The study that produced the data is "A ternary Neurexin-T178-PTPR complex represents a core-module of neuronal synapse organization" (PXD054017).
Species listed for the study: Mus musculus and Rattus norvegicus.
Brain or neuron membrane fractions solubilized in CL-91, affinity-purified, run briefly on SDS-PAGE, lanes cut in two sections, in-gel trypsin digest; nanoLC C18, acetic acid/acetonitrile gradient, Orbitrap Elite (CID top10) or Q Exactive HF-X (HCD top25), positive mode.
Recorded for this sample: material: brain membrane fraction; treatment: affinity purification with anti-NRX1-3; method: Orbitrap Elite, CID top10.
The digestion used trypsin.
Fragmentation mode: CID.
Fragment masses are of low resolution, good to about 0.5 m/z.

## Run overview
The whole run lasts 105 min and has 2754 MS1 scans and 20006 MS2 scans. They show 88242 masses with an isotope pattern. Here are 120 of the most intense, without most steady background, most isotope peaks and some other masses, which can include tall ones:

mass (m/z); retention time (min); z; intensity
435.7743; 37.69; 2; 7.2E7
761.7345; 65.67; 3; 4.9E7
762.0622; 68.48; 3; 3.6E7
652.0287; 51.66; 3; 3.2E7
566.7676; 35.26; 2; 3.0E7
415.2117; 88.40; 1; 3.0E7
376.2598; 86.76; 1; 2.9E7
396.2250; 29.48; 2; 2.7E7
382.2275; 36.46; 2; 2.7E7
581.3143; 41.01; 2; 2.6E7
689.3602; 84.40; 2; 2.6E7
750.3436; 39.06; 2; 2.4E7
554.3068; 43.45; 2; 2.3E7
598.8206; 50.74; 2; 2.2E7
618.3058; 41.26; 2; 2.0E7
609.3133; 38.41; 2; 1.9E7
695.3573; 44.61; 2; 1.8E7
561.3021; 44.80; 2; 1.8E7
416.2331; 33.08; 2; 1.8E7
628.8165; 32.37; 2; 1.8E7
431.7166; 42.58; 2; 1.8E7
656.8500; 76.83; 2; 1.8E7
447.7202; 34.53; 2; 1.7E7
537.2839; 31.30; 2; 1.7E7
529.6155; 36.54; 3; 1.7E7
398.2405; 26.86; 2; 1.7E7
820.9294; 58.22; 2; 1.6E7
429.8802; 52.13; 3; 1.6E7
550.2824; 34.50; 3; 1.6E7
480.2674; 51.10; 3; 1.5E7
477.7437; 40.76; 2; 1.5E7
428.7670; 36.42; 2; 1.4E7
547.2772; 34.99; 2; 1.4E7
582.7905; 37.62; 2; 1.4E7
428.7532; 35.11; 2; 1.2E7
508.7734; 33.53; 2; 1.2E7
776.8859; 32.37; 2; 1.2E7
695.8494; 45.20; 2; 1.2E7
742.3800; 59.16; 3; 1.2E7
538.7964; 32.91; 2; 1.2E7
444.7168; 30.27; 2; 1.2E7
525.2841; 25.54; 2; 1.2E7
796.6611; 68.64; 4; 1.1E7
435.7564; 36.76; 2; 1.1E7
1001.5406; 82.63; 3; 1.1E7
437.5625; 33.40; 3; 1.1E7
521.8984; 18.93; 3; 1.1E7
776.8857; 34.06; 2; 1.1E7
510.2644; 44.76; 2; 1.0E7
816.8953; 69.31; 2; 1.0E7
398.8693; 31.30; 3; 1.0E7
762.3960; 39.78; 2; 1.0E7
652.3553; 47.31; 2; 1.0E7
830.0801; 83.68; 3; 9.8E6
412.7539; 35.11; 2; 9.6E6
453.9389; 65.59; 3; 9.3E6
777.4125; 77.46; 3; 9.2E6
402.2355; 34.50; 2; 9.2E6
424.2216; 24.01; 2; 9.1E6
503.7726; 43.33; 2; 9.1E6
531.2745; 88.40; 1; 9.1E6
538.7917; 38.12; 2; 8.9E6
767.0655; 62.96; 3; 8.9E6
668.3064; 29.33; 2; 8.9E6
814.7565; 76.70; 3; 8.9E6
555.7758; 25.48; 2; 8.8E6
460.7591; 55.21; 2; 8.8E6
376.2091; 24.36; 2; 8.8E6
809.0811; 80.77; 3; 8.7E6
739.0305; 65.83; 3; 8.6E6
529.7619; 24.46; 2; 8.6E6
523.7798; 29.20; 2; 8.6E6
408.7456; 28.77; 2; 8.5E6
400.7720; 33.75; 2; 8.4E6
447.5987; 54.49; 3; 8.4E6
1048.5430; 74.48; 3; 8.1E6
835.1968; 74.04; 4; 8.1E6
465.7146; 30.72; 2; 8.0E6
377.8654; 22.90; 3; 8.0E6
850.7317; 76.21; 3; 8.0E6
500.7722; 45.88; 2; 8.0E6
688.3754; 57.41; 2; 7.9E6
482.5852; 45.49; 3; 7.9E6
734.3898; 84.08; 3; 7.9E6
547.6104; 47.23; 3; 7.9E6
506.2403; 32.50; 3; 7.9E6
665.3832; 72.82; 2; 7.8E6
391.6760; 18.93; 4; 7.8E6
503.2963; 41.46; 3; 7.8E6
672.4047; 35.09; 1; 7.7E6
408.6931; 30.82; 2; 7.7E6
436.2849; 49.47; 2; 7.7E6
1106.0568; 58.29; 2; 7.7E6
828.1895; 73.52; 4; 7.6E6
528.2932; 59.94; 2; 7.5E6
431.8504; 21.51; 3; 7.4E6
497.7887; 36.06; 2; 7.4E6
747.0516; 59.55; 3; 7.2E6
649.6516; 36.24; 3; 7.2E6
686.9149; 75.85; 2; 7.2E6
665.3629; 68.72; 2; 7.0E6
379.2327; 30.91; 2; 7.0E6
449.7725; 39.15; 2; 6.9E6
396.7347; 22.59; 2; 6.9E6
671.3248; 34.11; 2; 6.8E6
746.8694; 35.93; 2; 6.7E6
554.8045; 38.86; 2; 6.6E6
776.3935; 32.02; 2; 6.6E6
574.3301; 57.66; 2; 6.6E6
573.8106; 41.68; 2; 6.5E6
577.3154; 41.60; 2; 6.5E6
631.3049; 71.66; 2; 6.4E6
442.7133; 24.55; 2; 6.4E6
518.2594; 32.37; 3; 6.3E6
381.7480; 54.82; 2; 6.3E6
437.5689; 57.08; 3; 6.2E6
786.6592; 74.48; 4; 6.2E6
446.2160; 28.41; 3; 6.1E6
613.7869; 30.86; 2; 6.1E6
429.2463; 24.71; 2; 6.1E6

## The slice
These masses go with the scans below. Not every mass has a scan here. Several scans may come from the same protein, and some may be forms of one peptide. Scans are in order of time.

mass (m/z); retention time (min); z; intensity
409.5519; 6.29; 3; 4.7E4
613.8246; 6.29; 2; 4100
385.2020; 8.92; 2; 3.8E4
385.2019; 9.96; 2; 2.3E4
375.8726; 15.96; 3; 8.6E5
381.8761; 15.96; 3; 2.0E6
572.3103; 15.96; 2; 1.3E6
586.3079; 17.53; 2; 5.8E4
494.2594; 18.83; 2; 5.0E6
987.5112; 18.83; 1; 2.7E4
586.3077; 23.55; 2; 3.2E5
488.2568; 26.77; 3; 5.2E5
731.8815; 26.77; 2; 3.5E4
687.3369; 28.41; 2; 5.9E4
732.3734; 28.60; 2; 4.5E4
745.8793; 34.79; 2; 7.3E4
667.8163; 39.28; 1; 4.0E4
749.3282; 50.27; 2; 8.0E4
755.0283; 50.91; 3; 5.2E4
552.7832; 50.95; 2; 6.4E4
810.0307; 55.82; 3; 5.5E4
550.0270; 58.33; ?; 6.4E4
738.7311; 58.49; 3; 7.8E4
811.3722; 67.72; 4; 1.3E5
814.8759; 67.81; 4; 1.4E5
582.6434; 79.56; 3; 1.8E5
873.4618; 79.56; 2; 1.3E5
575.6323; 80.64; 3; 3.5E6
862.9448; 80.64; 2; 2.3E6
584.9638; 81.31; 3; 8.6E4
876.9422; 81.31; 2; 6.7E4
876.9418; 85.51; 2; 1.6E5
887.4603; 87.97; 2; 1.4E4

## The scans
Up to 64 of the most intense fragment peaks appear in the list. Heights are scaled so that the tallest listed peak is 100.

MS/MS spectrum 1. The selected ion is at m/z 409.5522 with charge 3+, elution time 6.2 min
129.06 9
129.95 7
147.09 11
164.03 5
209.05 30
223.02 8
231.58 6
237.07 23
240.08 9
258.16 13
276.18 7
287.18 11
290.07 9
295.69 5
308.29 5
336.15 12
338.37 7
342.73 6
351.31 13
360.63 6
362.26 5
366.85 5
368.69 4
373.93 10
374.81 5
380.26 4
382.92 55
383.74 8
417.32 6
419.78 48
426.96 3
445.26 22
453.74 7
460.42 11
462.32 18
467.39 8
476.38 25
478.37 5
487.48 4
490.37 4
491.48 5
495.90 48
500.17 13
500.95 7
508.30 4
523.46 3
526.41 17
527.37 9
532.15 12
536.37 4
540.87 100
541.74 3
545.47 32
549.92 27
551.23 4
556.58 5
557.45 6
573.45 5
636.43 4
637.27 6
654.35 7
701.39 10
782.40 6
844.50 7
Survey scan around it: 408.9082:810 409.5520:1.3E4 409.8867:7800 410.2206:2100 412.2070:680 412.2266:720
Fragment matches: 147.09 is y1, 276.18 is y2, 526.41 is y4, 654.35 is y5, 782.40 is y6, 460.42 is y7^2, 495.90 is y8^2, 545.47 is y9^2, 237.07 is b2, 308.29 is b3, 445.26 is b4, 223.02 is b4^2, 573.45 is b5, 287.18 is b5^2, 701.39 is b6, 351.31 is b6^2, 419.78 is b7^2, 476.38 is b8^2, 540.87 is b9^2, 129.06 is y1-18, 258.16 is y2-18, 508.30 is y4-18, 382.92 is y6-18^2, 290.07 is b3-18, 467.39 is b8-18^2, 209.05 is a2
Candidate sequences:
#1 HVAHQQHIEK: 0.99

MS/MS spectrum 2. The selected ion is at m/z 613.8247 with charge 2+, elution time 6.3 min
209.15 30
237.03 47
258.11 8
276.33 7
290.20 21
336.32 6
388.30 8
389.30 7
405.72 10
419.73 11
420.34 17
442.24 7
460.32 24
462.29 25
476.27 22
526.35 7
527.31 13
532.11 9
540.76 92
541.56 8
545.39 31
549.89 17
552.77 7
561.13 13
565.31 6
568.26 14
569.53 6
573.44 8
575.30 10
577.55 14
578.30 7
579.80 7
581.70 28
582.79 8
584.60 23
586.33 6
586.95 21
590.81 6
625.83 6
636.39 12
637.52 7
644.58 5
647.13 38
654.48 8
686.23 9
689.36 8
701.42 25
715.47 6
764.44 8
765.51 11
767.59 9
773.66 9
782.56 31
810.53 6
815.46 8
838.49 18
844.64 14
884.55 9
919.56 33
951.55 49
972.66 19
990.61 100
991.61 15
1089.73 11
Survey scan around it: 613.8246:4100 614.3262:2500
The same neutral mass as scan 1, in a different charge state and at about the same time. Shared peaks include that scan's b8^2, b9^2, y2, y4, y5, y6, y7^2 and y9^2.
Fragment matches: 276.33 is y2, 389.30 is y3, 526.35 is y4, 654.48 is y5, 782.56 is y6, 919.56 is y7, 460.32 is y7^2, 990.61 is y8, 1089.73 is y9, 545.39 is y9^2, 237.03 is b2, 573.44 is b5, 701.42 is b6, 838.49 is b7, 419.73 is b7^2, 951.55 is b8, 476.27 is b8^2, 540.76 is b9^2, 636.39 is y5-18, 764.44 is y6-18, 765.51 is y6-17, 290.20 is b3-18, 209.15 is a2, 810.53 is a7, 637.52 is y5-18 isotope, 991.61 is y8 isotope
Candidate sequences:
#1 HVAHQQHIEK: 0.99

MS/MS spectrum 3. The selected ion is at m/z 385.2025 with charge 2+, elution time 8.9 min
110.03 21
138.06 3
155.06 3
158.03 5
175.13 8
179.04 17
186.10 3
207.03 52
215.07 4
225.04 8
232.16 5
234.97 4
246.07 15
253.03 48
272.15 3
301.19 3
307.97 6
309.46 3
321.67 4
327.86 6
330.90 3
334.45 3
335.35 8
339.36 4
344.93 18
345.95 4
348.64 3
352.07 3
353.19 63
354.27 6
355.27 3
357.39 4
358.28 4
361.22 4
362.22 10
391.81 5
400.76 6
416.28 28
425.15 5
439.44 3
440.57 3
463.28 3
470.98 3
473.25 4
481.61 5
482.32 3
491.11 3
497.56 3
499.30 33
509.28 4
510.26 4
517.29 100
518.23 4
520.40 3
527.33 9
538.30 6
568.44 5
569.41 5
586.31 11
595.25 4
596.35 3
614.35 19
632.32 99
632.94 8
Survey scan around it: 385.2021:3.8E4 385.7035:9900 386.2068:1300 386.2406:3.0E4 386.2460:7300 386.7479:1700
Fragment matches: 175.13 is y1, 232.16 is y2, 416.28 is y4, 517.29 is y5, 632.32 is y6, 253.03 is b2, 425.15 is b4, 538.30 is b5, 595.25 is b6, 215.07 is y2-17, 614.35 is y6-18, 225.04 is a2, 518.23 is y5 isotope
Candidate sequences:
#1 HS(+27.99)TAIGR: 0.90

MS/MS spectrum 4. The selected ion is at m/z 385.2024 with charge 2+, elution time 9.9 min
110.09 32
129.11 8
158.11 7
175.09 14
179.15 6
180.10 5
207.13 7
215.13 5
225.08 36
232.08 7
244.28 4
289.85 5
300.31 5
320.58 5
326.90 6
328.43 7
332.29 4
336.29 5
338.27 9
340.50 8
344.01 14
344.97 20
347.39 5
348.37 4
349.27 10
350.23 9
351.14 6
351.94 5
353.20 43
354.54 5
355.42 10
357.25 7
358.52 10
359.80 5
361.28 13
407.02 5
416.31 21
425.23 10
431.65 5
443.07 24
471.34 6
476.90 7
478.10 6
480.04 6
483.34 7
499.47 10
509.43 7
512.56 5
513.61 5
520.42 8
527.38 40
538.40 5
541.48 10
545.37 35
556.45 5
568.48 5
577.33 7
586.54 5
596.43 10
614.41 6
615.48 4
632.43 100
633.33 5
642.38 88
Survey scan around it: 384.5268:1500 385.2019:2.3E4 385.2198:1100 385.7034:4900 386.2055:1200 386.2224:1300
Same precursor as scan 3. A modification may sit on another residue here, which would move the fragments between the two sites. Shared peaks include that scan's b4, b5, y1, y2, y4 and y6.
Fragment matches: 175.09 is y1, 232.08 is y2, 416.31 is y4, 545.37 is y5, 632.43 is y6, 225.08 is b2, 425.23 is b4, 538.40 is b5, 158.11 is y1-17, 215.13 is y2-17, 614.41 is y6-18, 207.13 is b2-18, 336.29 is b3-18, 520.42 is b5-18, 577.33 is b6-18, 633.33 is y6 isotope
Candidate sequences:
#1 HST(+27.99)AIGR: 0.90

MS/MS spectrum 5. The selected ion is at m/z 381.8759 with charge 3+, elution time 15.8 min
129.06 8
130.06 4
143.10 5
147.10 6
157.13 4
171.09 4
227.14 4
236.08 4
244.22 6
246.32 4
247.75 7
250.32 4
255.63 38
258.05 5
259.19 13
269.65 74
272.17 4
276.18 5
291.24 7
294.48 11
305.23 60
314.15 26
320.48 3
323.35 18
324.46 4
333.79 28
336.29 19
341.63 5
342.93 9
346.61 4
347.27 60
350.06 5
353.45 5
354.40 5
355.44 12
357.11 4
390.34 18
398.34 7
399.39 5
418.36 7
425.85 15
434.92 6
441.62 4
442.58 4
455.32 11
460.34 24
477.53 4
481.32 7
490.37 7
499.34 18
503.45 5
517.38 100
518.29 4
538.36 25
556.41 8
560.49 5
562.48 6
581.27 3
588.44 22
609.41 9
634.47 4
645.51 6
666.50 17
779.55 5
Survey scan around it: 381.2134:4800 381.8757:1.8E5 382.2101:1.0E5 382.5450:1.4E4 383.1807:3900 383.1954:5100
Fragment matches: 147.10 is y1, 276.18 is y2, 347.27 is y3, 460.34 is y4, 517.38 is y5, 588.44 is y6, 645.51 is y7, 244.22 is b2, 398.34 is b4, 556.41 is b6, 342.93 is b8^2, 434.92 is b10^2, 227.14 is b2-17, 481.32 is b5-18, 538.36 is b6-18, 269.65 is b6-18^2, 609.41 is b7-18, 305.23 is b7-18^2, 666.50 is b8-18, 333.79 is b8-18^2, 390.34 is b9-18^2, 425.85 is b10-18^2, 259.19 is y2-17 or y5^2, 314.15 is b7^2 or y7-18^2, 323.35 is y7^2 or b3-18, 499.34 is b5 or b11^2, 518.29 is y5 isotope
Candidate sequences:
#1 RSPGTGAGLAEK: 0.99

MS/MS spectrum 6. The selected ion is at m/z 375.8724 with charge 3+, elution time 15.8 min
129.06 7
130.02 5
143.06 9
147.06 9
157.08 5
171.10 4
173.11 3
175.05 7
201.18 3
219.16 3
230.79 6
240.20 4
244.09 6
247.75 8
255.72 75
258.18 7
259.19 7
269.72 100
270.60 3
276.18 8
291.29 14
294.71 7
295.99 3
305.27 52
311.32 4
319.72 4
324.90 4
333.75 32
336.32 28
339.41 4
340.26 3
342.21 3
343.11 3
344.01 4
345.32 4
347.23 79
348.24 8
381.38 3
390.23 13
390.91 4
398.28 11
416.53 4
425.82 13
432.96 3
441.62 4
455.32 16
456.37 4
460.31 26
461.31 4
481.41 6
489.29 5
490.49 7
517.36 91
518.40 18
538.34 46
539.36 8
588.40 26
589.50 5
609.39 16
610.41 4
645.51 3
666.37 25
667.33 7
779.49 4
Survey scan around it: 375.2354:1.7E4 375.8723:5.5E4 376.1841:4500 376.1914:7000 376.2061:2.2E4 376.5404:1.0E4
Compared with scan 5, this peptide measures about 18.01 Da lighter. The peaks in common include that scan's b4, y1, y2, y3, y4, y5, y6 and y7. Moved by the same mass, divided by the ion's charge: that scan's b6 to 538.34, b8^2 to 333.75, b10^2 to 425.82.
Fragment matches: 147.06 is y1, 276.18 is y2, 347.23 is y3, 460.31 is y4, 517.36 is y5, 588.40 is y6, 294.71 is y6^2, 645.51 is y7, 244.09 is b2, 398.28 is b4, 538.34 is b6, 269.72 is b6^2, 609.39 is b7, 305.27 is b7^2, 666.37 is b8, 333.75 is b8^2, 779.49 is b9, 390.23 is b9^2, 425.82 is b10^2, 258.18 is y2-18, 461.31 is y4 isotope, 518.40 is y5 isotope, 539.36 is b6 isotope, 589.50 is y6 isotope, 610.41 is b7 isotope, 667.33 is b8 isotope
Candidate sequences:
#1 RSPGT(-18.01)GAGLAEK: 0.90

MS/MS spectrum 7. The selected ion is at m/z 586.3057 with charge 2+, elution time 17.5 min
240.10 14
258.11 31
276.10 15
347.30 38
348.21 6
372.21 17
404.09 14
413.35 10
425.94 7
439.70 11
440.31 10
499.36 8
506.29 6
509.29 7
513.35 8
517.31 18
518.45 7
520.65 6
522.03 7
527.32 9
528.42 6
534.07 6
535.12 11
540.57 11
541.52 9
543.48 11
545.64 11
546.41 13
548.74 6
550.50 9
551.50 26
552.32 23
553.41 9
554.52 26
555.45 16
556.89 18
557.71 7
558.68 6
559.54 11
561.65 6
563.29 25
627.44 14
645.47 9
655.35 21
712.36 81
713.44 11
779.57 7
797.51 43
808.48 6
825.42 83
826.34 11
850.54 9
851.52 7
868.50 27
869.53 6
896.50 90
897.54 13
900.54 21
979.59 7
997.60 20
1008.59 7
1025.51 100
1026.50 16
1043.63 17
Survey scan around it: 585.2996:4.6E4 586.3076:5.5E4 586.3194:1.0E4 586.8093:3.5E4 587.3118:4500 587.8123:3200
Relative to scan 5, this peptide measures about 27.99 Da heavier. Recurring here: scan 5's y2, y3, y5 and y7.
Fragment matches: 276.10 is y2, 347.30 is y3, 517.31 is y5, 645.47 is y7, 900.54 is y10, 527.32 is b5, 655.35 is b7, 712.36 is b8, 825.42 is b9, 413.35 is b9^2, 896.50 is b10, 1025.51 is b11, 509.29 is b5-18, 808.48 is b9-17, 1008.59 is b11-17, 868.50 is a10, 518.45 is y5 isotope, 713.44 is b8 isotope, 826.34 is b9 isotope, 897.54 is b10 isotope, 1026.50 is b11 isotope
Candidate sequences:
#1 RS(+27.99)PGTGAGLAEK: 0.55
#2 (+27.99)-RSPGTGAGLAEK: 0.30

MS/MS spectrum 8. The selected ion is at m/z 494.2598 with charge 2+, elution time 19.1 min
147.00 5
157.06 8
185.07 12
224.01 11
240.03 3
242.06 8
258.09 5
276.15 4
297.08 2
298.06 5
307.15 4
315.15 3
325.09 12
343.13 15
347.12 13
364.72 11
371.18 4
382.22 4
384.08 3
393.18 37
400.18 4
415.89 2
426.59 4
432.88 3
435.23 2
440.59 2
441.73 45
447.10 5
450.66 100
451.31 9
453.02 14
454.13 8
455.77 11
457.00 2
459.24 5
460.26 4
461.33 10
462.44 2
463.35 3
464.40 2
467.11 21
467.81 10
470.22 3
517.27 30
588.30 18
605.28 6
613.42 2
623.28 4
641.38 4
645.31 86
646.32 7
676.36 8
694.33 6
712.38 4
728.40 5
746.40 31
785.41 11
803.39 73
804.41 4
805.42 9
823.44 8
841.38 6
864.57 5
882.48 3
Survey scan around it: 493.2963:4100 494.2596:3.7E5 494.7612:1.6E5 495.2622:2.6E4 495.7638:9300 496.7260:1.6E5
Relative to scan 5, the neutral mass is about 156.10 Da lighter. The peaks in common include scan 5's y1, y2, y3, y4, y5, y6 and y7. Moved by the same mass: that scan's b4 to 242.06 (b3 here), b6 to 400.18 (b5 here).
Fragment matches: 147.00 is y1, 276.15 is y2, 347.12 is y3, 460.26 is y4, 517.27 is y5, 588.30 is y6, 645.31 is y7, 746.40 is y8, 803.39 is y9, 450.66 is y10^2, 185.07 is b2, 242.06 is b3, 343.13 is b4, 400.18 is b5, 641.38 is b8, 712.38 is b9, 841.38 is b10, 258.09 is y2-18, 728.40 is y8-18, 364.72 is y8-18^2, 785.41 is y9-18, 393.18 is y9-18^2, 882.48 is y10-18, 441.73 is y10-18^2, 224.01 is b3-18, 325.09 is b4-18, 382.22 is b5-18, 623.28 is b8-18, 694.33 is b9-18, 823.44 is b10-18, 157.06 is a2, 315.15 is a4, 646.32 is y7 isotope, 804.41 is y9 isotope
Candidate sequences:
#1 SPGTGAGLAEK: 0.99

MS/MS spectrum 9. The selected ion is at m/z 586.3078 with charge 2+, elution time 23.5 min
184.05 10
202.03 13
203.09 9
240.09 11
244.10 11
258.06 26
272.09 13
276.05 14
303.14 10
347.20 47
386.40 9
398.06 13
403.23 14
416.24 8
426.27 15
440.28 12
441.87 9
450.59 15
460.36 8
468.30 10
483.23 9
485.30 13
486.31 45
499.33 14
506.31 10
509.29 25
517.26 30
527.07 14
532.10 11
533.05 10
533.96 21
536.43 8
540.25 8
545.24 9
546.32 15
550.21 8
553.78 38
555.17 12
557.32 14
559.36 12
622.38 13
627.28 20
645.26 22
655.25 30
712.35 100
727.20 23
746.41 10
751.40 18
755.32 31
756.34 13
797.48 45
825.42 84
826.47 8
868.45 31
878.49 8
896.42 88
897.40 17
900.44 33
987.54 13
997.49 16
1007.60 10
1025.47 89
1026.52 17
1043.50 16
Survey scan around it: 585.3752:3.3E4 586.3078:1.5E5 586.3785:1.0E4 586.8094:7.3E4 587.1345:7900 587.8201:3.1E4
Against scan 5, this peptide measures about 28.00 Da heavier. The peaks in common include that scan's y2, y3, y4, y5 and y7. Moved by the same mass: scan 5's b2 to 272.09, b4 to 426.27.
Fragment matches: 276.05 is y2, 347.20 is y3, 460.36 is y4, 517.26 is y5, 645.26 is y7, 746.41 is y8, 900.44 is y10, 987.54 is y11, 272.09 is b2, 426.27 is b4, 655.25 is b7, 712.35 is b8, 825.42 is b9, 896.42 is b10, 1025.47 is b11, 509.29 is b5-18, 878.49 is b10-18, 244.10 is a2, 997.49 is a11, 499.33 is a5 or y5-18, 627.28 is y7-18 or a7, 826.47 is b9 isotope, 897.40 is b10 isotope, 1026.52 is b11 isotope
Candidate sequences:
#1 (+27.99)-RSPGTGAGLAEK: 0.80
#2 RS(+27.99)PGTGAGLAEK: 0.10

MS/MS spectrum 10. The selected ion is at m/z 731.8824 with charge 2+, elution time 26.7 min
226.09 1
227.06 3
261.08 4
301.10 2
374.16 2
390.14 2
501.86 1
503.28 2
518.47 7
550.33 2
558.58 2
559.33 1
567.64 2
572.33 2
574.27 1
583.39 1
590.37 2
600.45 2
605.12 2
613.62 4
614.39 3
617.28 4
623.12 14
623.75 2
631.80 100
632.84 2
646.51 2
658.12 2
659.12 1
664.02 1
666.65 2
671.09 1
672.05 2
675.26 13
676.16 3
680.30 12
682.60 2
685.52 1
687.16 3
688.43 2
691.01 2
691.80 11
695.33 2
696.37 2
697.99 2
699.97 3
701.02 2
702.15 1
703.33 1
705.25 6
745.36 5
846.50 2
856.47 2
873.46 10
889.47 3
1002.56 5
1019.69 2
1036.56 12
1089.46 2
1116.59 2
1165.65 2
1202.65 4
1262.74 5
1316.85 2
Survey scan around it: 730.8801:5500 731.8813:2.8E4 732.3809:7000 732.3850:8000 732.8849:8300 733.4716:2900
Fragment matches: 261.08 is y2, 374.16 is y3, 617.28 is y5, 745.36 is y6, 873.46 is y7, 1036.56 is y8, 1165.65 is y9, 1262.74 is y10, 631.80 is y10^2, 675.26 is y11^2, 1089.46 is b9, 1202.65 is b10, 623.12 is y10-18^2
Candidate sequences:
#1 LSPEYKQNEINK: 0.99

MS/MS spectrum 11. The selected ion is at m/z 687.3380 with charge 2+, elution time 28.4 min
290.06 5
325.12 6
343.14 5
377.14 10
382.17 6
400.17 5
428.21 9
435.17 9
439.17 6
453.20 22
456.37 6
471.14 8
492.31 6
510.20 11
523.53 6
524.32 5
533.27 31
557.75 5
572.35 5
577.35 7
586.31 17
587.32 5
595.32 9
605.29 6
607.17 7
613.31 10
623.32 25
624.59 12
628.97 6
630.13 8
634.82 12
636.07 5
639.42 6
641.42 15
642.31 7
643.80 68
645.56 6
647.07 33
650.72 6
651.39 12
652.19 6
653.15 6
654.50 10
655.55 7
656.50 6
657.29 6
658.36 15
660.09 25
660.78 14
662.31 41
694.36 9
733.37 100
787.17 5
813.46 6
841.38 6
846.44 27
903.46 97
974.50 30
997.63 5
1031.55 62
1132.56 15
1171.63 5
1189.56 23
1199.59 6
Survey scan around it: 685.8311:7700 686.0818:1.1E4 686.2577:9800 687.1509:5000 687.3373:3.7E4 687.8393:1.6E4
Compared with scan 8, this peptide measures about 386.16 Da heavier. The peaks in common include that scan's b4, b5, b8 and b10. Moved by the same mass: that scan's y1 to 533.27 (y4 here), y2 to 662.31 (y5 here), y3 to 733.37 (y6 here), y4 to 846.44 (y7 here), y5 to 903.46 (y8 here).
Fragment matches: 290.06 is y2, 377.14 is y3, 533.27 is y4, 662.31 is y5, 733.37 is y6, 846.44 is y7, 903.46 is y8, 974.50 is y9, 1031.55 is y10, 1132.56 is y11, 1189.56 is y12, 595.32 is y12^2, 643.80 is y13^2, 343.14 is b4, 400.17 is b5, 471.14 is b6, 641.42 is b8, 841.38 is b10, 997.63 is b11, 1199.59 is b13, 586.31 is y12-18^2, 634.82 is y13-18^2, 325.12 is b4-18, 382.17 is b5-18, 453.20 is b6-18, 510.20 is b7-18, 623.32 is b8-18, 694.36 is b9-18, 613.31 is a8, 813.46 is a10, 642.31 is b8 isotope
Candidate sequences:
#1 SPGTGAGLAEK(+27.99)SDR: 0.90

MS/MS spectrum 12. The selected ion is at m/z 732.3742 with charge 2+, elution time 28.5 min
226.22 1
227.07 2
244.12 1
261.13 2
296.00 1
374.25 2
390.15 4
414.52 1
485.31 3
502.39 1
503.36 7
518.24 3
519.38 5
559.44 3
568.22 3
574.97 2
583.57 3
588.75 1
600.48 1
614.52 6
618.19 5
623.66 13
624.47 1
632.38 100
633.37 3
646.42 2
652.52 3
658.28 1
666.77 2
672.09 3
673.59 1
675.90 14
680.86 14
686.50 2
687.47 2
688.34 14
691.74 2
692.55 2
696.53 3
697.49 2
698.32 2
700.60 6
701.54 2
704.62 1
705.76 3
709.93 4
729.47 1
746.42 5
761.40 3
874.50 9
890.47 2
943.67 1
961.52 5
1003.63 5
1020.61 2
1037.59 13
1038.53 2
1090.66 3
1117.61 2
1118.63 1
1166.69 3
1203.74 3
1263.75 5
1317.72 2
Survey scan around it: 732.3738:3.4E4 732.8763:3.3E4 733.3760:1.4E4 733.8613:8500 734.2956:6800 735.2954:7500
Fragment matches: 261.13 is y2, 374.25 is y3, 503.36 is y4, 746.42 is y6, 874.50 is y7, 1037.59 is y8, 519.38 is y8^2, 1166.69 is y9, 1263.75 is y10, 632.38 is y10^2, 675.90 is y11^2, 961.52 is b8, 1090.66 is b9, 1203.74 is b10, 1317.72 is b11, 485.31 is y4-18, 623.66 is y10-18^2, 1038.53 is y8 isotope
Candidate sequences:
#1 LSPEYKQN(+0.98)EINK: 0.98

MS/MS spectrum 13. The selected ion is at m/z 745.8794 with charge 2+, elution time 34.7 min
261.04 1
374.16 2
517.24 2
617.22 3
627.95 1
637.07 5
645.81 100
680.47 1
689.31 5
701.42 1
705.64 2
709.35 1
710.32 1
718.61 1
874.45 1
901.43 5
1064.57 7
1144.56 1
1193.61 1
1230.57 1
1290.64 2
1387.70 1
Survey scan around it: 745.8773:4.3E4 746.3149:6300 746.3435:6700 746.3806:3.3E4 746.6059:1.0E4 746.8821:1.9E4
Relative to scan 10, this peptide measures about 27.99 Da heavier. Shared peaks include scan 10's y2, y3 and y5. Moved by the same mass, divided by the ion's charge: that scan's b10 to 1230.57, y7 to 901.43, y8 to 1064.57, y10 to 1290.64, y10^2 to 645.81.
Fragment matches: 261.04 is y2, 374.16 is y3, 617.22 is y5, 901.43 is y7, 1064.57 is y8, 1290.64 is y10, 645.81 is y10^2, 689.31 is y11^2, 874.45 is b7, 1230.57 is b10, 637.07 is y10-18^2
Candidate sequences:
#1 LSPEYK(+27.99)QNEINK: 0.75

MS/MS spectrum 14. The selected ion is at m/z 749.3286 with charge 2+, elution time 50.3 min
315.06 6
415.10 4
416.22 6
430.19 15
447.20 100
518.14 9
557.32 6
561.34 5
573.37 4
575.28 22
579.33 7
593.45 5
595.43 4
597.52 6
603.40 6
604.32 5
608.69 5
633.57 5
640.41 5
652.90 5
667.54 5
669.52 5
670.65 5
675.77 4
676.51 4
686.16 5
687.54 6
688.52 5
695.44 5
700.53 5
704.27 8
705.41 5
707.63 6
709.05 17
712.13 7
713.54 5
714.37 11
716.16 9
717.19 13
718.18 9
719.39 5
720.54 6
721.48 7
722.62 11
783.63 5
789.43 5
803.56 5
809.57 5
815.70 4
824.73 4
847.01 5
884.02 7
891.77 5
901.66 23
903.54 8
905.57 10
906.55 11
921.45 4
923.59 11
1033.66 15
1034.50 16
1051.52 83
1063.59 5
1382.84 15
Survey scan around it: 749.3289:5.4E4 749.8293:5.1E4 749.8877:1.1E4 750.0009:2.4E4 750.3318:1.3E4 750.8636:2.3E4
Fragment matches: 447.20 is y4, 575.28 is y5, 789.43 is y7, 903.54 is y8, 1063.59 is y9, 595.43 is b5, 923.59 is b8, 1051.52 is b9, 430.19 is y4-17, 557.32 is y5-18, 905.57 is b8-18, 906.55 is b8-17, 1033.66 is b9-18, 1034.50 is b9-17
Candidate sequences:
#1 SSFIC(+57.02)NTLQPGC(+57.02)N: 0.99

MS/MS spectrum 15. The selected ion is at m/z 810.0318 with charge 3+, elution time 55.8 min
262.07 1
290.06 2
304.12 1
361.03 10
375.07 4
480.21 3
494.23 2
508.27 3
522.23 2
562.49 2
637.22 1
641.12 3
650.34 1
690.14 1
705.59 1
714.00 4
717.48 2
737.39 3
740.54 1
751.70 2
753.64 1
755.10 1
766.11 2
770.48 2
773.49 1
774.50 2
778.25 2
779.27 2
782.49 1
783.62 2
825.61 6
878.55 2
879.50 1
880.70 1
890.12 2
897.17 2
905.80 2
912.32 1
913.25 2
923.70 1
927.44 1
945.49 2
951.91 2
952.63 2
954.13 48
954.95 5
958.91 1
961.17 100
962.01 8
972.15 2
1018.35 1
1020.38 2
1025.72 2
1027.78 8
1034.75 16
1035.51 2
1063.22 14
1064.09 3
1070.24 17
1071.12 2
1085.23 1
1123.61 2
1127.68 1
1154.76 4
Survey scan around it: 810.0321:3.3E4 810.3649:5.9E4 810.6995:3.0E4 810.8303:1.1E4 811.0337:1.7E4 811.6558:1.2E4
Fragment matches: 825.61 is y14^2, 954.13 is y16^2, 1027.78 is y17^2, 1063.22 is y18^2, 375.07 is b3, 522.23 is b4, 779.27 is b6
Candidate sequences:
#1 C(+71.04)EAFPC(+57.02)PNTVDC(+57.02)FVSRPTEK: 0.40

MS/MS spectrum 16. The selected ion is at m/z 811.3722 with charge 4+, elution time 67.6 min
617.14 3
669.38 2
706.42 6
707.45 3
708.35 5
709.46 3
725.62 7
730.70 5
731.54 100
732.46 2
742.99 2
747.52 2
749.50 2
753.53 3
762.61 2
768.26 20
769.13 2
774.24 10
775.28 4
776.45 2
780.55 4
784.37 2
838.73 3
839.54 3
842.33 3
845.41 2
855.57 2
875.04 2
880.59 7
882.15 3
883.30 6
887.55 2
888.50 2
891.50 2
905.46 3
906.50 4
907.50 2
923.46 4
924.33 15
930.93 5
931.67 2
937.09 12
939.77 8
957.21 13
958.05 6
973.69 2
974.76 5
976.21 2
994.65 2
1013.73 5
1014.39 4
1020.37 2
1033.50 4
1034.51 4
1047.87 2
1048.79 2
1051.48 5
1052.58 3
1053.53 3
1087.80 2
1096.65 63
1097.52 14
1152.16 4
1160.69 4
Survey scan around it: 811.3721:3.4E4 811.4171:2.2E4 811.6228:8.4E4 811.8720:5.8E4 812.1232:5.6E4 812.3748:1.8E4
Fragment matches: 708.35 is y6, 939.77 is y15^2, 1096.65 is y18^2, 774.24 is y19^3, 937.09 is y23^3, 923.46 is b8, 1051.48 is b9, 768.26 is y19-18^3, 731.54 is y18^3 or b13-18^2, 709.46 is y6 isotope, 1052.58 is b9 isotope
Candidate sequences:
#1 SSFIC(+57.02)NTLQPGC(+57.02)NSVC(+57.02)YDHFFPISHVR: 0.99

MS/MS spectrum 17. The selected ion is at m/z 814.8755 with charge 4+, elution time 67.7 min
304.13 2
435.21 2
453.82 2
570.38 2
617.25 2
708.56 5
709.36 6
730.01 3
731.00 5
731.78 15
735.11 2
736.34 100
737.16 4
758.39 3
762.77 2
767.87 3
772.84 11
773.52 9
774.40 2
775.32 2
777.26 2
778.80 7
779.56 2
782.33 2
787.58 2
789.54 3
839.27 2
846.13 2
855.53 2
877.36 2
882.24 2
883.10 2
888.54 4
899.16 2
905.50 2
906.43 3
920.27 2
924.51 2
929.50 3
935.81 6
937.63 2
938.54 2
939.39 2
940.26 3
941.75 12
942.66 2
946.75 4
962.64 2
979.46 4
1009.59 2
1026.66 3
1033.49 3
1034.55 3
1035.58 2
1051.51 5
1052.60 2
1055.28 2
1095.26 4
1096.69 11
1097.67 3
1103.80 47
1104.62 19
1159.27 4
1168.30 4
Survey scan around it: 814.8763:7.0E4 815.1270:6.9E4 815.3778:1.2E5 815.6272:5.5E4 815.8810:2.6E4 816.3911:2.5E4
Against scan 16, the neutral mass is about 14.01 Da heavier. The peaks in common include that scan's b9 and y6. Shifted by that mass, divided by the ion's charge: scan 16's y15^2 to 946.75, y18^2 to 1103.80, y23^3 to 941.75.
Fragment matches: 708.56 is y6, 846.13 is y13^2, 946.75 is y15^2, 1026.66 is y16^2, 1055.28 is y17^2, 1103.80 is y18^2, 736.34 is y18^3, 941.75 is y23^3, 709.36 is b6, 1051.51 is b9, 772.84 is y19-18^3, 905.50 is b8-18, 906.43 is b8-17, 1033.49 is b9-18, 1034.55 is b9-17, 731.78 is b13-18^2 or b13-17^2, 1035.58 is b9-17 isotope, 1052.60 is b9 isotope
Candidate sequences:
#1 SSFIC(+57.02)NTLQPGC(+57.02)NSVC(+71.04)YDHFFPISHVR: 0.70

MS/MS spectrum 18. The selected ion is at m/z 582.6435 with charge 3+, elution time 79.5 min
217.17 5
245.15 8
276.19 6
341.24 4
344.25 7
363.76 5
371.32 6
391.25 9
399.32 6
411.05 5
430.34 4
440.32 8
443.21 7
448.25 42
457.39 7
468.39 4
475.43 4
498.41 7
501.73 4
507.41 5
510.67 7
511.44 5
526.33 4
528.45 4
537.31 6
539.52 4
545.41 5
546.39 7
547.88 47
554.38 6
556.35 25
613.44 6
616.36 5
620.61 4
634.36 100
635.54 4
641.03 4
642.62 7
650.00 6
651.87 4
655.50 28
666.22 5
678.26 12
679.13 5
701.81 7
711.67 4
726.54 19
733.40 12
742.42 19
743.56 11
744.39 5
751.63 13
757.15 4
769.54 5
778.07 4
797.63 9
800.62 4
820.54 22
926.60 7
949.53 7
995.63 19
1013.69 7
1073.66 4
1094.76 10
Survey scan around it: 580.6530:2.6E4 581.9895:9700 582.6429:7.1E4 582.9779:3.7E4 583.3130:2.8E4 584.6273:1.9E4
Fragment matches: 276.19 is y2, 391.25 is y3, 448.25 is y4, 634.36 is y5, 733.40 is y6, 820.54 is y7, 949.53 is y8, 475.43 is y8^2, 546.39 is y10^2, 751.63 is y14^2, 245.15 is b2, 344.25 is b3, 457.39 is b4, 556.35 is b5, 655.50 is b6, 726.54 is b7, 797.63 is b8, 399.32 is b8^2, 926.60 is b9, 1013.69 is b10, 507.41 is b10^2, 650.00 is b12^2, 678.26 is b13^2, 800.62 is b15^2, 430.34 is y4-18, 616.36 is y5-18, 742.42 is y14-18^2, 440.32 is b4-17, 995.63 is b10-18, 1094.76 is b11-18, 547.88 is b11-18^2, 217.17 is a2, 528.45 is a5, 635.54 is y5 isotope
Candidate sequences:
#1 IMVLVVAAESVWGDEK: 0.99

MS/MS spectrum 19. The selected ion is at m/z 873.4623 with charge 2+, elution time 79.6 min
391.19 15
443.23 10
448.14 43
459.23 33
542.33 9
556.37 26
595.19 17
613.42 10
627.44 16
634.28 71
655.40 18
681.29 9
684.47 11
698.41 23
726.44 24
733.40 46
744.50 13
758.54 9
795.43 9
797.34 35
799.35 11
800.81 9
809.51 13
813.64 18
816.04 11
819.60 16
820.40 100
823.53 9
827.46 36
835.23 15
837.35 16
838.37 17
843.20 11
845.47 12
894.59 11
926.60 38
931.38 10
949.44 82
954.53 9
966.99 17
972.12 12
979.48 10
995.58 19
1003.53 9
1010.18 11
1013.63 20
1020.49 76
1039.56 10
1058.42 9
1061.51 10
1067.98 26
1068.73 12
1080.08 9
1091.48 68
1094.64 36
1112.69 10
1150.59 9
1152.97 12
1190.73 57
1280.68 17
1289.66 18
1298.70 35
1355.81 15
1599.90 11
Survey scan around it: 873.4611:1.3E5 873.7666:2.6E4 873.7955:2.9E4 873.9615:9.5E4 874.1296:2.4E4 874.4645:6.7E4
The same neutral mass as scan 18, at another charge and at about the same time. Recurring here: scan 18's b9, b10, y3, y4, y5, y6, y7 and y8.
Fragment matches: 391.19 is y3, 448.14 is y4, 634.28 is y5, 733.40 is y6, 820.40 is y7, 949.44 is y8, 1020.49 is y9, 1091.48 is y10, 1190.73 is y11, 1289.66 is y12, 556.37 is b5, 655.40 is b6, 726.44 is b7, 926.60 is b9, 1013.63 is b10, 1112.69 is b11, 1298.70 is b12, 1355.81 is b13, 1599.90 is b15, 931.38 is y8-18, 995.58 is b10-18, 1094.64 is b11-18, 1280.68 is b12-18, 627.44 is a6, 698.41 is a7
Candidate sequences:
#1 IMVLVVAAESVWGDEK: 0.99

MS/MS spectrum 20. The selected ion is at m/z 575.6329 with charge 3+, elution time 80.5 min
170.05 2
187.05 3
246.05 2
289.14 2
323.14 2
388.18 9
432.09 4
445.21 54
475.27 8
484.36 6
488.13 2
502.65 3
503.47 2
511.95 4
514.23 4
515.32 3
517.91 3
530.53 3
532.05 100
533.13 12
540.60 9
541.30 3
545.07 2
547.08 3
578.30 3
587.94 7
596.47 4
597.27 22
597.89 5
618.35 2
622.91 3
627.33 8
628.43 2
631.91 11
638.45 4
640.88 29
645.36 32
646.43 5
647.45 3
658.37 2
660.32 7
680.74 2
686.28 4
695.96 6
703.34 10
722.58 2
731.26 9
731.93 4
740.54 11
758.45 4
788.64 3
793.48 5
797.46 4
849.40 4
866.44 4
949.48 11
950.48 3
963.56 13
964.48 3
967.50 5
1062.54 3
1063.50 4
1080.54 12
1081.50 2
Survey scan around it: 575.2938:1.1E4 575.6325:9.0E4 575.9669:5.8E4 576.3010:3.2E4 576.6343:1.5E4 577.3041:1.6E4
Fragment matches: 289.14 is y2, 388.18 is y3, 445.21 is y4, 645.36 is y6, 323.14 is y6^2, 758.45 is y7, 511.95 is y9^2, 740.54 is y13^2, 797.46 is y14^2, 246.05 is b2, 432.09 is b3, 703.34 is b6, 866.44 is b7, 967.50 is b8, 1080.54 is b9, 540.60 is b9^2, 640.88 is b11^2, 514.23 is y5-18, 627.33 is y6-18, 686.28 is b6-17, 949.48 is b8-18, 1063.50 is b9-17, 631.91 is b11-18^2, 532.05 is b9-18^2 or y5, 597.27 is b10^2 or y11^2, 628.43 is y6-18 isotope, 646.43 is y6 isotope, 950.48 is b8-18 isotope, 1081.50 is b9 isotope
Candidate sequences:
#1 MNWTGLYTLLSGVNR: 0.99

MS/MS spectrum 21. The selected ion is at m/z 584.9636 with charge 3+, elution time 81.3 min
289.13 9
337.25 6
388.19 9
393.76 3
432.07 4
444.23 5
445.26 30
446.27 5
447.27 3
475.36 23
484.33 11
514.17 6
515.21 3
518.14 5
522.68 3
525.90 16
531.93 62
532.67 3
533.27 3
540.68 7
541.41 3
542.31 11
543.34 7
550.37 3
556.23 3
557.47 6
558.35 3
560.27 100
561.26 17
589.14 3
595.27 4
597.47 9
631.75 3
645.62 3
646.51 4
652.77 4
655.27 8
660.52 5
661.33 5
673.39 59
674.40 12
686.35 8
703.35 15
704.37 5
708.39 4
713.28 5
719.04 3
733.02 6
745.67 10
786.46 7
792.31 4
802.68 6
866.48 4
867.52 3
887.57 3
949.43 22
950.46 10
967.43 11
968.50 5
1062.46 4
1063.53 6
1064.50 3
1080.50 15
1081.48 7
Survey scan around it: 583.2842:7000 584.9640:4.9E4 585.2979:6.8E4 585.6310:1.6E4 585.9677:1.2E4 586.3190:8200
Relative to scan 20, this peptide measures about 27.99 Da heavier. Recurring here: that scan's b3, b6, b7, b8, b9, y2, y3 and y4. Shifted by that mass, divided by the ion's charge: that scan's y6 to 673.39, y7 to 786.46, y9^2 to 525.90.
Fragment matches: 289.13 is y2, 388.19 is y3, 445.26 is y4, 560.27 is y5, 673.39 is y6, 786.46 is y7, 393.76 is y7^2, 887.57 is y8, 444.23 is y8^2, 525.90 is y9^2, 661.33 is y12^2, 432.07 is b3, 533.27 is b4, 703.35 is b6, 866.48 is b7, 967.43 is b8, 484.33 is b8^2, 1080.50 is b9, 597.47 is b10^2, 542.31 is y5-18, 686.35 is b6-17, 949.43 is b8-18, 475.36 is b8-18^2, 1062.46 is b9-18, 1063.53 is b9-17, 531.93 is b9-18^2, 446.27 is y4 isotope, 561.26 is y5 isotope, 674.40 is y6 isotope, 704.37 is b6 isotope, 867.52 is b7 isotope, 950.46 is b8-18 isotope, 968.50 is b8 isotope, 1064.50 is b9-17 isotope, 1081.48 is b9 isotope
Candidate sequences:
#1 MNWTGLYTLLS(+27.99)GVNR: 0.90

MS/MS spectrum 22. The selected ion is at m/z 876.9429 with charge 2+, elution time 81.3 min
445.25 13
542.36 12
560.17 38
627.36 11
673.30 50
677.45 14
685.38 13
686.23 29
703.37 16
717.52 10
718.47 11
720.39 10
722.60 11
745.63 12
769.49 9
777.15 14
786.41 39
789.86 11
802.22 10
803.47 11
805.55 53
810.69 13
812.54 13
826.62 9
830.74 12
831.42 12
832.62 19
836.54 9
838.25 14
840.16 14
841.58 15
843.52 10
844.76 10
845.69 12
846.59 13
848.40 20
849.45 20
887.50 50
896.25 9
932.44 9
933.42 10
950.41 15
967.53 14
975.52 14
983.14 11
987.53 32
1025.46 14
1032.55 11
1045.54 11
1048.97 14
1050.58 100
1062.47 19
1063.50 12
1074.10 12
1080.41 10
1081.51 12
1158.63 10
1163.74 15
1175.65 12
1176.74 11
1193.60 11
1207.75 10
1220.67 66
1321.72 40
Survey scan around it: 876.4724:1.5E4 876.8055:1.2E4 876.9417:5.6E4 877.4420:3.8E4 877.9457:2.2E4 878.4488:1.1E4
Same neutral mass as scan 21, in a different charge state and at about the same time. Shared peaks include that scan's b6, b8, y4, y5, y6, y7 and y8.
Fragment matches: 445.25 is y4, 560.17 is y5, 673.30 is y6, 786.41 is y7, 887.50 is y8, 1050.58 is y9, 1163.74 is y10, 1220.67 is y11, 1321.72 is y12, 703.37 is b6, 967.53 is b8, 1193.60 is b10, 1032.55 is y9-18, 685.38 is b6-18, 686.23 is b6-17, 848.40 is b7-18, 950.41 is b8-17, 1062.47 is b9-18, 1175.65 is b10-18, 1176.74 is b10-18 isotope
Candidate sequences:
#1 MNWTGLYTLLS(+27.99)GVNR: 0.90

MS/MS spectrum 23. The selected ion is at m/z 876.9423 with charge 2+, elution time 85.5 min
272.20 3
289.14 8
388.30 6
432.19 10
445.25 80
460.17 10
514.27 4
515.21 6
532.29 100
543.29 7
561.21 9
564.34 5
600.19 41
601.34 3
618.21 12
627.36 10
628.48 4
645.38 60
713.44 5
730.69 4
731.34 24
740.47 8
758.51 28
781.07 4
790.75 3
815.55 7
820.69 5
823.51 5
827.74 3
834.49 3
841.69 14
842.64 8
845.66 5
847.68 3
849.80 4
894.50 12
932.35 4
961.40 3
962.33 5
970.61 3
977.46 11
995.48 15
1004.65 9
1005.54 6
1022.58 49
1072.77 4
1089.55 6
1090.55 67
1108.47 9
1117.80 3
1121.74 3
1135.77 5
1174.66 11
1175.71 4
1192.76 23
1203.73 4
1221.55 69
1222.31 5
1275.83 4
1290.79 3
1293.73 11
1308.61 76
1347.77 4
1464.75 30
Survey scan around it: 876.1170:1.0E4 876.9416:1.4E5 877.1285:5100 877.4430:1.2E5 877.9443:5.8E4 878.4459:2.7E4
Same neutral mass as scan 21, in a different charge state, but 4 min later. A modification may sit on another residue here, which would move the fragments between the two sites. The peaks in common include that scan's y2, y3 and y4.
Fragment matches: 289.14 is y2, 388.30 is y3, 445.25 is y4, 532.29 is y5, 645.38 is y6, 758.51 is y7, 1022.58 is y9, 1135.77 is y10, 1192.76 is y11, 1293.73 is y12, 460.17 is b3, 561.21 is b4, 618.21 is b5, 731.34 is b6, 894.50 is b7, 995.48 is b8, 1108.47 is b9, 1221.55 is b10, 1308.61 is b11, 1464.75 is b13, 272.20 is y2-17, 514.27 is y5-18, 515.21 is y5-17, 627.36 is y6-18, 1004.65 is y9-18, 1174.66 is y11-18, 1275.83 is y12-18, 543.29 is b4-18, 600.19 is b5-18, 713.44 is b6-18, 977.46 is b8-18, 1090.55 is b9-18, 1203.73 is b10-18, 1347.77 is b12-18, 432.19 is a3, 628.48 is y6-18 isotope
Candidate sequences:
#1 (+27.99)-MNWTGLYTLLSGVNR: 0.90

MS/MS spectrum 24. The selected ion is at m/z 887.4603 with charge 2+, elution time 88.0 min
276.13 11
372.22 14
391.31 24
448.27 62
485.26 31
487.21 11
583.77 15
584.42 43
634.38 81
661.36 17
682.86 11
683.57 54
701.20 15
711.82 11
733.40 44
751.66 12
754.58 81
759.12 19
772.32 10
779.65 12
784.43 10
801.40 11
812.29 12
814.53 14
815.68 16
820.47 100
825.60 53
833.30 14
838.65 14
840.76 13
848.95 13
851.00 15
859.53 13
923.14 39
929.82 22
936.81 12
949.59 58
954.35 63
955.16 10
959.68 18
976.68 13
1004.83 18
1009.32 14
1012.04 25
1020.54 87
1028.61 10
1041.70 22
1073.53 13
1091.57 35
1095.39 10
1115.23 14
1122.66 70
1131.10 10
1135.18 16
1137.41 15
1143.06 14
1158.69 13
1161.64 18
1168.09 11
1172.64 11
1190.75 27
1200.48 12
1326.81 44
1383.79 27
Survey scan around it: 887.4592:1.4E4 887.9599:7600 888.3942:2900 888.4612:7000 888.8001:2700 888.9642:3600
Against scan 19, this peptide measures about 28.00 Da heavier. Recurring here: that scan's y4, y5, y6, y7, y8, y9, y10 and y11. Moved by the same mass: that scan's b5 to 584.42, b6 to 683.57, b7 to 754.58, b10 to 1041.70, b12 to 1326.81.
Fragment matches: 276.13 is y2, 391.31 is y3, 448.27 is y4, 634.38 is y5, 733.40 is y6, 820.47 is y7, 949.59 is y8, 1020.54 is y9, 1091.57 is y10, 1190.75 is y11, 751.66 is y14^2, 372.22 is b3, 485.26 is b4, 584.42 is b5, 683.57 is b6, 754.58 is b7, 825.60 is b8, 1041.70 is b10, 1326.81 is b12, 1383.79 is b13, 1172.64 is y11-18, 1122.66 is b11-18
Candidate sequences:
#1 (+27.99)-IMVLVVAAESVWGDEK: 0.90

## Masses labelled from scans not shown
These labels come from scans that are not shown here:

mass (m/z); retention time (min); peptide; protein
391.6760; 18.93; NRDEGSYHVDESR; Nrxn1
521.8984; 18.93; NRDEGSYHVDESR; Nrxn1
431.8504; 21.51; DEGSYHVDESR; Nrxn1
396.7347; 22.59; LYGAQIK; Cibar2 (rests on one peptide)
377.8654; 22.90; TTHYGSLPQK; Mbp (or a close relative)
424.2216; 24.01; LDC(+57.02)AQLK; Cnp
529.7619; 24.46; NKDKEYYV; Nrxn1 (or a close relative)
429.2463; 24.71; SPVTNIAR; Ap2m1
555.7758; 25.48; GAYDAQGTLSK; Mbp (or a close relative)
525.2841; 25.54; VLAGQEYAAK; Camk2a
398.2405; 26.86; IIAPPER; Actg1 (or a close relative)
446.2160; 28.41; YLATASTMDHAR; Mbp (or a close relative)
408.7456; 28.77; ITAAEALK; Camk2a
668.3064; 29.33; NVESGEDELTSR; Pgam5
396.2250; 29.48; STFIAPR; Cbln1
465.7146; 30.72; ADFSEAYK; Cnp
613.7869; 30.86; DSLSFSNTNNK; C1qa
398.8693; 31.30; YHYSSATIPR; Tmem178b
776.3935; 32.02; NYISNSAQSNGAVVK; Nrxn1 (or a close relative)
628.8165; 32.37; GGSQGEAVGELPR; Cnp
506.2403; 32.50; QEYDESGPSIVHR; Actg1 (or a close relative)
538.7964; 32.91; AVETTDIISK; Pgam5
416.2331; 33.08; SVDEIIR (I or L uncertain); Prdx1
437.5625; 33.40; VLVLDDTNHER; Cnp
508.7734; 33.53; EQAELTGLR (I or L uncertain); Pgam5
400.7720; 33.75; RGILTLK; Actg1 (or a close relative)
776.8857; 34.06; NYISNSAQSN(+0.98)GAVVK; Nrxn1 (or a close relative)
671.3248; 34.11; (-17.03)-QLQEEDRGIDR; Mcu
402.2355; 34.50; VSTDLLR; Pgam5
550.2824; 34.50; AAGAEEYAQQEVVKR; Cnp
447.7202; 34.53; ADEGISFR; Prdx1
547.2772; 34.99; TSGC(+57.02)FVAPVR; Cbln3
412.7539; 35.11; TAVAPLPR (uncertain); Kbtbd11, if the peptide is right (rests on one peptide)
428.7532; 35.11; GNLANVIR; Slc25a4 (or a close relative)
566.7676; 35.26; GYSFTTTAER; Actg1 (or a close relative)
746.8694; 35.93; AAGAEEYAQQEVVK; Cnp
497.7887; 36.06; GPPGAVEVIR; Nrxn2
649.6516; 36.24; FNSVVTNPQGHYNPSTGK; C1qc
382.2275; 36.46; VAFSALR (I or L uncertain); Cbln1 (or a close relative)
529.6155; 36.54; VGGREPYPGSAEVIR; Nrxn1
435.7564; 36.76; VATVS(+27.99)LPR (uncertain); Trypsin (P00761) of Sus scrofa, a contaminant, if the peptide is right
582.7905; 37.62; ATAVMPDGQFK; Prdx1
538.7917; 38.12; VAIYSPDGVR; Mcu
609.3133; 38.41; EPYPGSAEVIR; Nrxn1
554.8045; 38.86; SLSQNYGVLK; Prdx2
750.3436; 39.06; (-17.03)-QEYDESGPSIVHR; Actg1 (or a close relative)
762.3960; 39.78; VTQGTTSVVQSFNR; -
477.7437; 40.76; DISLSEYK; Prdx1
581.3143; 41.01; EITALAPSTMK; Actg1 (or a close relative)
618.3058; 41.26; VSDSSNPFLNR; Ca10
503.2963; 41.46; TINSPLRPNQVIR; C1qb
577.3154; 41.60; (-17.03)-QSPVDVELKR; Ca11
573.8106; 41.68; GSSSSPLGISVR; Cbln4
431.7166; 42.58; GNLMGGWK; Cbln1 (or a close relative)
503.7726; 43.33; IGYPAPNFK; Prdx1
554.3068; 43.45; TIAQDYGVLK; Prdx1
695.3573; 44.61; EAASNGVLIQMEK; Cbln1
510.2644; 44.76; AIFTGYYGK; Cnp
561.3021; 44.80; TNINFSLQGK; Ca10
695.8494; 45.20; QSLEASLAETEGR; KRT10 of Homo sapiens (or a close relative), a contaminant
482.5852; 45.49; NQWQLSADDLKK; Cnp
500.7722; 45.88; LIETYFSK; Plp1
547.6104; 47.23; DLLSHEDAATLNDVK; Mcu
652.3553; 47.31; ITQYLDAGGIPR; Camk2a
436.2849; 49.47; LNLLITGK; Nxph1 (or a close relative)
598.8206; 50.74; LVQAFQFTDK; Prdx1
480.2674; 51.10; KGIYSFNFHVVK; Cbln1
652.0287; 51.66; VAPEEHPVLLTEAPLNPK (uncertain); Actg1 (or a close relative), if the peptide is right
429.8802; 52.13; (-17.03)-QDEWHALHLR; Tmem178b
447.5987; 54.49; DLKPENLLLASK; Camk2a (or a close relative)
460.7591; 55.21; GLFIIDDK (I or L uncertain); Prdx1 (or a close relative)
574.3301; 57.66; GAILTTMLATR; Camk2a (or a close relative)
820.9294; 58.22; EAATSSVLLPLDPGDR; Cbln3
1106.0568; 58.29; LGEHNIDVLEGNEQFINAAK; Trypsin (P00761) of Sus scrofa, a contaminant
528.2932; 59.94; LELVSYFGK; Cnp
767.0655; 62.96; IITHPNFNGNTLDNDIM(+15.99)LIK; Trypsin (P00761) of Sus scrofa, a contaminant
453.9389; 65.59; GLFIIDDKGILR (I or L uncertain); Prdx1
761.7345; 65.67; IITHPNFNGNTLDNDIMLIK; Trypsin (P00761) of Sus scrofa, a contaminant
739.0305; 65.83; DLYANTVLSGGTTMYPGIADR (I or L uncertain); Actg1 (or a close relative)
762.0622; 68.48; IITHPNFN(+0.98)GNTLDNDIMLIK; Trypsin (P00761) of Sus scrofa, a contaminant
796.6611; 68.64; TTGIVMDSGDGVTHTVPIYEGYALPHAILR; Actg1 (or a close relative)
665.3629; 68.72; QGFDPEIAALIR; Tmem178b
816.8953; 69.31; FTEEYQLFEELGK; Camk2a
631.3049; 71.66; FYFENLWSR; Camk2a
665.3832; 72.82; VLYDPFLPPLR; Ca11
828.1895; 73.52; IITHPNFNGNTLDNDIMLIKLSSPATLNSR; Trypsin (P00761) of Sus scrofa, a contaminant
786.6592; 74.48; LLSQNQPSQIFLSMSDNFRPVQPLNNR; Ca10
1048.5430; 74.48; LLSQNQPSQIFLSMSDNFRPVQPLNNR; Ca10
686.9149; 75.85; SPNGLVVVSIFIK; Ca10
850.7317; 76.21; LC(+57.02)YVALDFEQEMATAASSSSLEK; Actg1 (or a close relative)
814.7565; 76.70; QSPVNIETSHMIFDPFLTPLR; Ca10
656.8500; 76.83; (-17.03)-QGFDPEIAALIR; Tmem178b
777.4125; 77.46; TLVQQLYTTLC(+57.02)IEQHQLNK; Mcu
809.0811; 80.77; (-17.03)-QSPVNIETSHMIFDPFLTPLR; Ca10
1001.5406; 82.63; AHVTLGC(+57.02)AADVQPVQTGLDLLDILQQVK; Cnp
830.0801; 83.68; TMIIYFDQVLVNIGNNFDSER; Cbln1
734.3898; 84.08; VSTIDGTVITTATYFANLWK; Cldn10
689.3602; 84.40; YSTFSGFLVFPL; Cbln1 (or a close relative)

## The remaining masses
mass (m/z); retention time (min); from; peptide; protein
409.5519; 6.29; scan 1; HVAHQQHIEK; Gjb1
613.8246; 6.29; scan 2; HVAHQQHIEK; Gjb1
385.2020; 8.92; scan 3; HS(+27.99)TAIGR; Gjb1
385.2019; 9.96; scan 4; HST(+27.99)AIGR; Gjb1
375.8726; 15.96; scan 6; RSPGT(-18.01)GAGLAEK; Gjb1
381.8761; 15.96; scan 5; RSPGTGAGLAEK; Gjb1
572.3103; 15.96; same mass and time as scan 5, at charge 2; RSPGTGAGLAEK; Gjb1
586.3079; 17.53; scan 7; RS(+27.99)PGTGAGLAEK (site uncertain); Gjb1
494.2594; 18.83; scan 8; SPGTGAGLAEK; Gjb1
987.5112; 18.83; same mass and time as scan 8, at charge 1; SPGTGAGLAEK; Gjb1
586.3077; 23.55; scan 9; (+27.99)-RSPGTGAGLAEK (site uncertain); Gjb1
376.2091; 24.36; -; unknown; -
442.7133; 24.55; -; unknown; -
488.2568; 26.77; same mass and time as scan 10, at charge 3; LSPEYKQNEINK; Gjb1
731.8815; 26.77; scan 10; LSPEYKQNEINK; Gjb1
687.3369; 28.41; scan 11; SPGTGAGLAEK(+27.99)SDR; Gjb1
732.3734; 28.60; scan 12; LSPEYKQN(+0.98)EINK; Gjb1
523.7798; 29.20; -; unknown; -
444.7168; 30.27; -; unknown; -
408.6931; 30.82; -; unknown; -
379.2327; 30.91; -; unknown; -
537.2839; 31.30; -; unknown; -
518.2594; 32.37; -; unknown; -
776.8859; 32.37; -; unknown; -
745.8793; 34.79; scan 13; LSPEYK(+27.99)QNEINK (uncertain); Gjb1, if the peptide is right
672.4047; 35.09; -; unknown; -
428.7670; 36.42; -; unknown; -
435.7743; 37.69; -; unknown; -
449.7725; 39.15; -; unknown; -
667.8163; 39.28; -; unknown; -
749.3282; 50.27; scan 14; SSFIC(+57.02)NTLQPGC(+57.02)N; Gjb1
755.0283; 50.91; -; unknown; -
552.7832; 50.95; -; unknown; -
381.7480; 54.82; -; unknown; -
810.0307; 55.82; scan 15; C(+71.04)EAFPC(+57.02)PNTVDC(+57.02)FVSRPTEK (only a guess); Gjb1, if the peptide is right
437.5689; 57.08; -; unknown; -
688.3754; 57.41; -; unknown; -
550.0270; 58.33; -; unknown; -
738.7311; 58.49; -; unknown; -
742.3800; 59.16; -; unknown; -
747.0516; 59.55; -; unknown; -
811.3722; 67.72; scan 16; SSFIC(+57.02)NTLQPGC(+57.02)NSVC(+57.02)YDHFFPISHVR; Gjb1
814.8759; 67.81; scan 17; SSFIC(+57.02)NTLQPGC(+57.02)NSVC(+71.04)YDHFFPISHVR (uncertain); Gjb1, if the peptide is right
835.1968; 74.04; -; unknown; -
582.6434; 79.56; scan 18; IMVLVVAAESVWGDEK; Gjb1
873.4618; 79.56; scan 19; IMVLVVAAESVWGDEK; Gjb1
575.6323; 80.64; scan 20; MNWTGLYTLLSGVNR; Gjb1
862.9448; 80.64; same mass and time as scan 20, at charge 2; MNWTGLYTLLSGVNR; Gjb1
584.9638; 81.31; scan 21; MNWTGLYTLLS(+27.99)GVNR; Gjb1
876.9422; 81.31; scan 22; MNWTGLYTLLS(+27.99)GVNR; Gjb1
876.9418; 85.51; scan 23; (+27.99)-MNWTGLYTLLSGVNR; Gjb1
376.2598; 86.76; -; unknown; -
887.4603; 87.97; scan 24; (+27.99)-IMVLVVAAESVWGDEK; Gjb1
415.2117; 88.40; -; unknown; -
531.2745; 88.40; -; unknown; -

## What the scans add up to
- Scans 1, 2, 3, 4, 5, 6, 7, 8, 9, 10, 11, 12, 14, 16, 18, 19, 20, 21, 22, 23 and 24: 10 peptides of Gap junction beta-1 protein (Gjb1, P28230). These scans cover residues 1-22, 33-75, 94-103, 239-250 and 265-279 of its 283 residues. Scans 13, 15 and 17 may belong here too.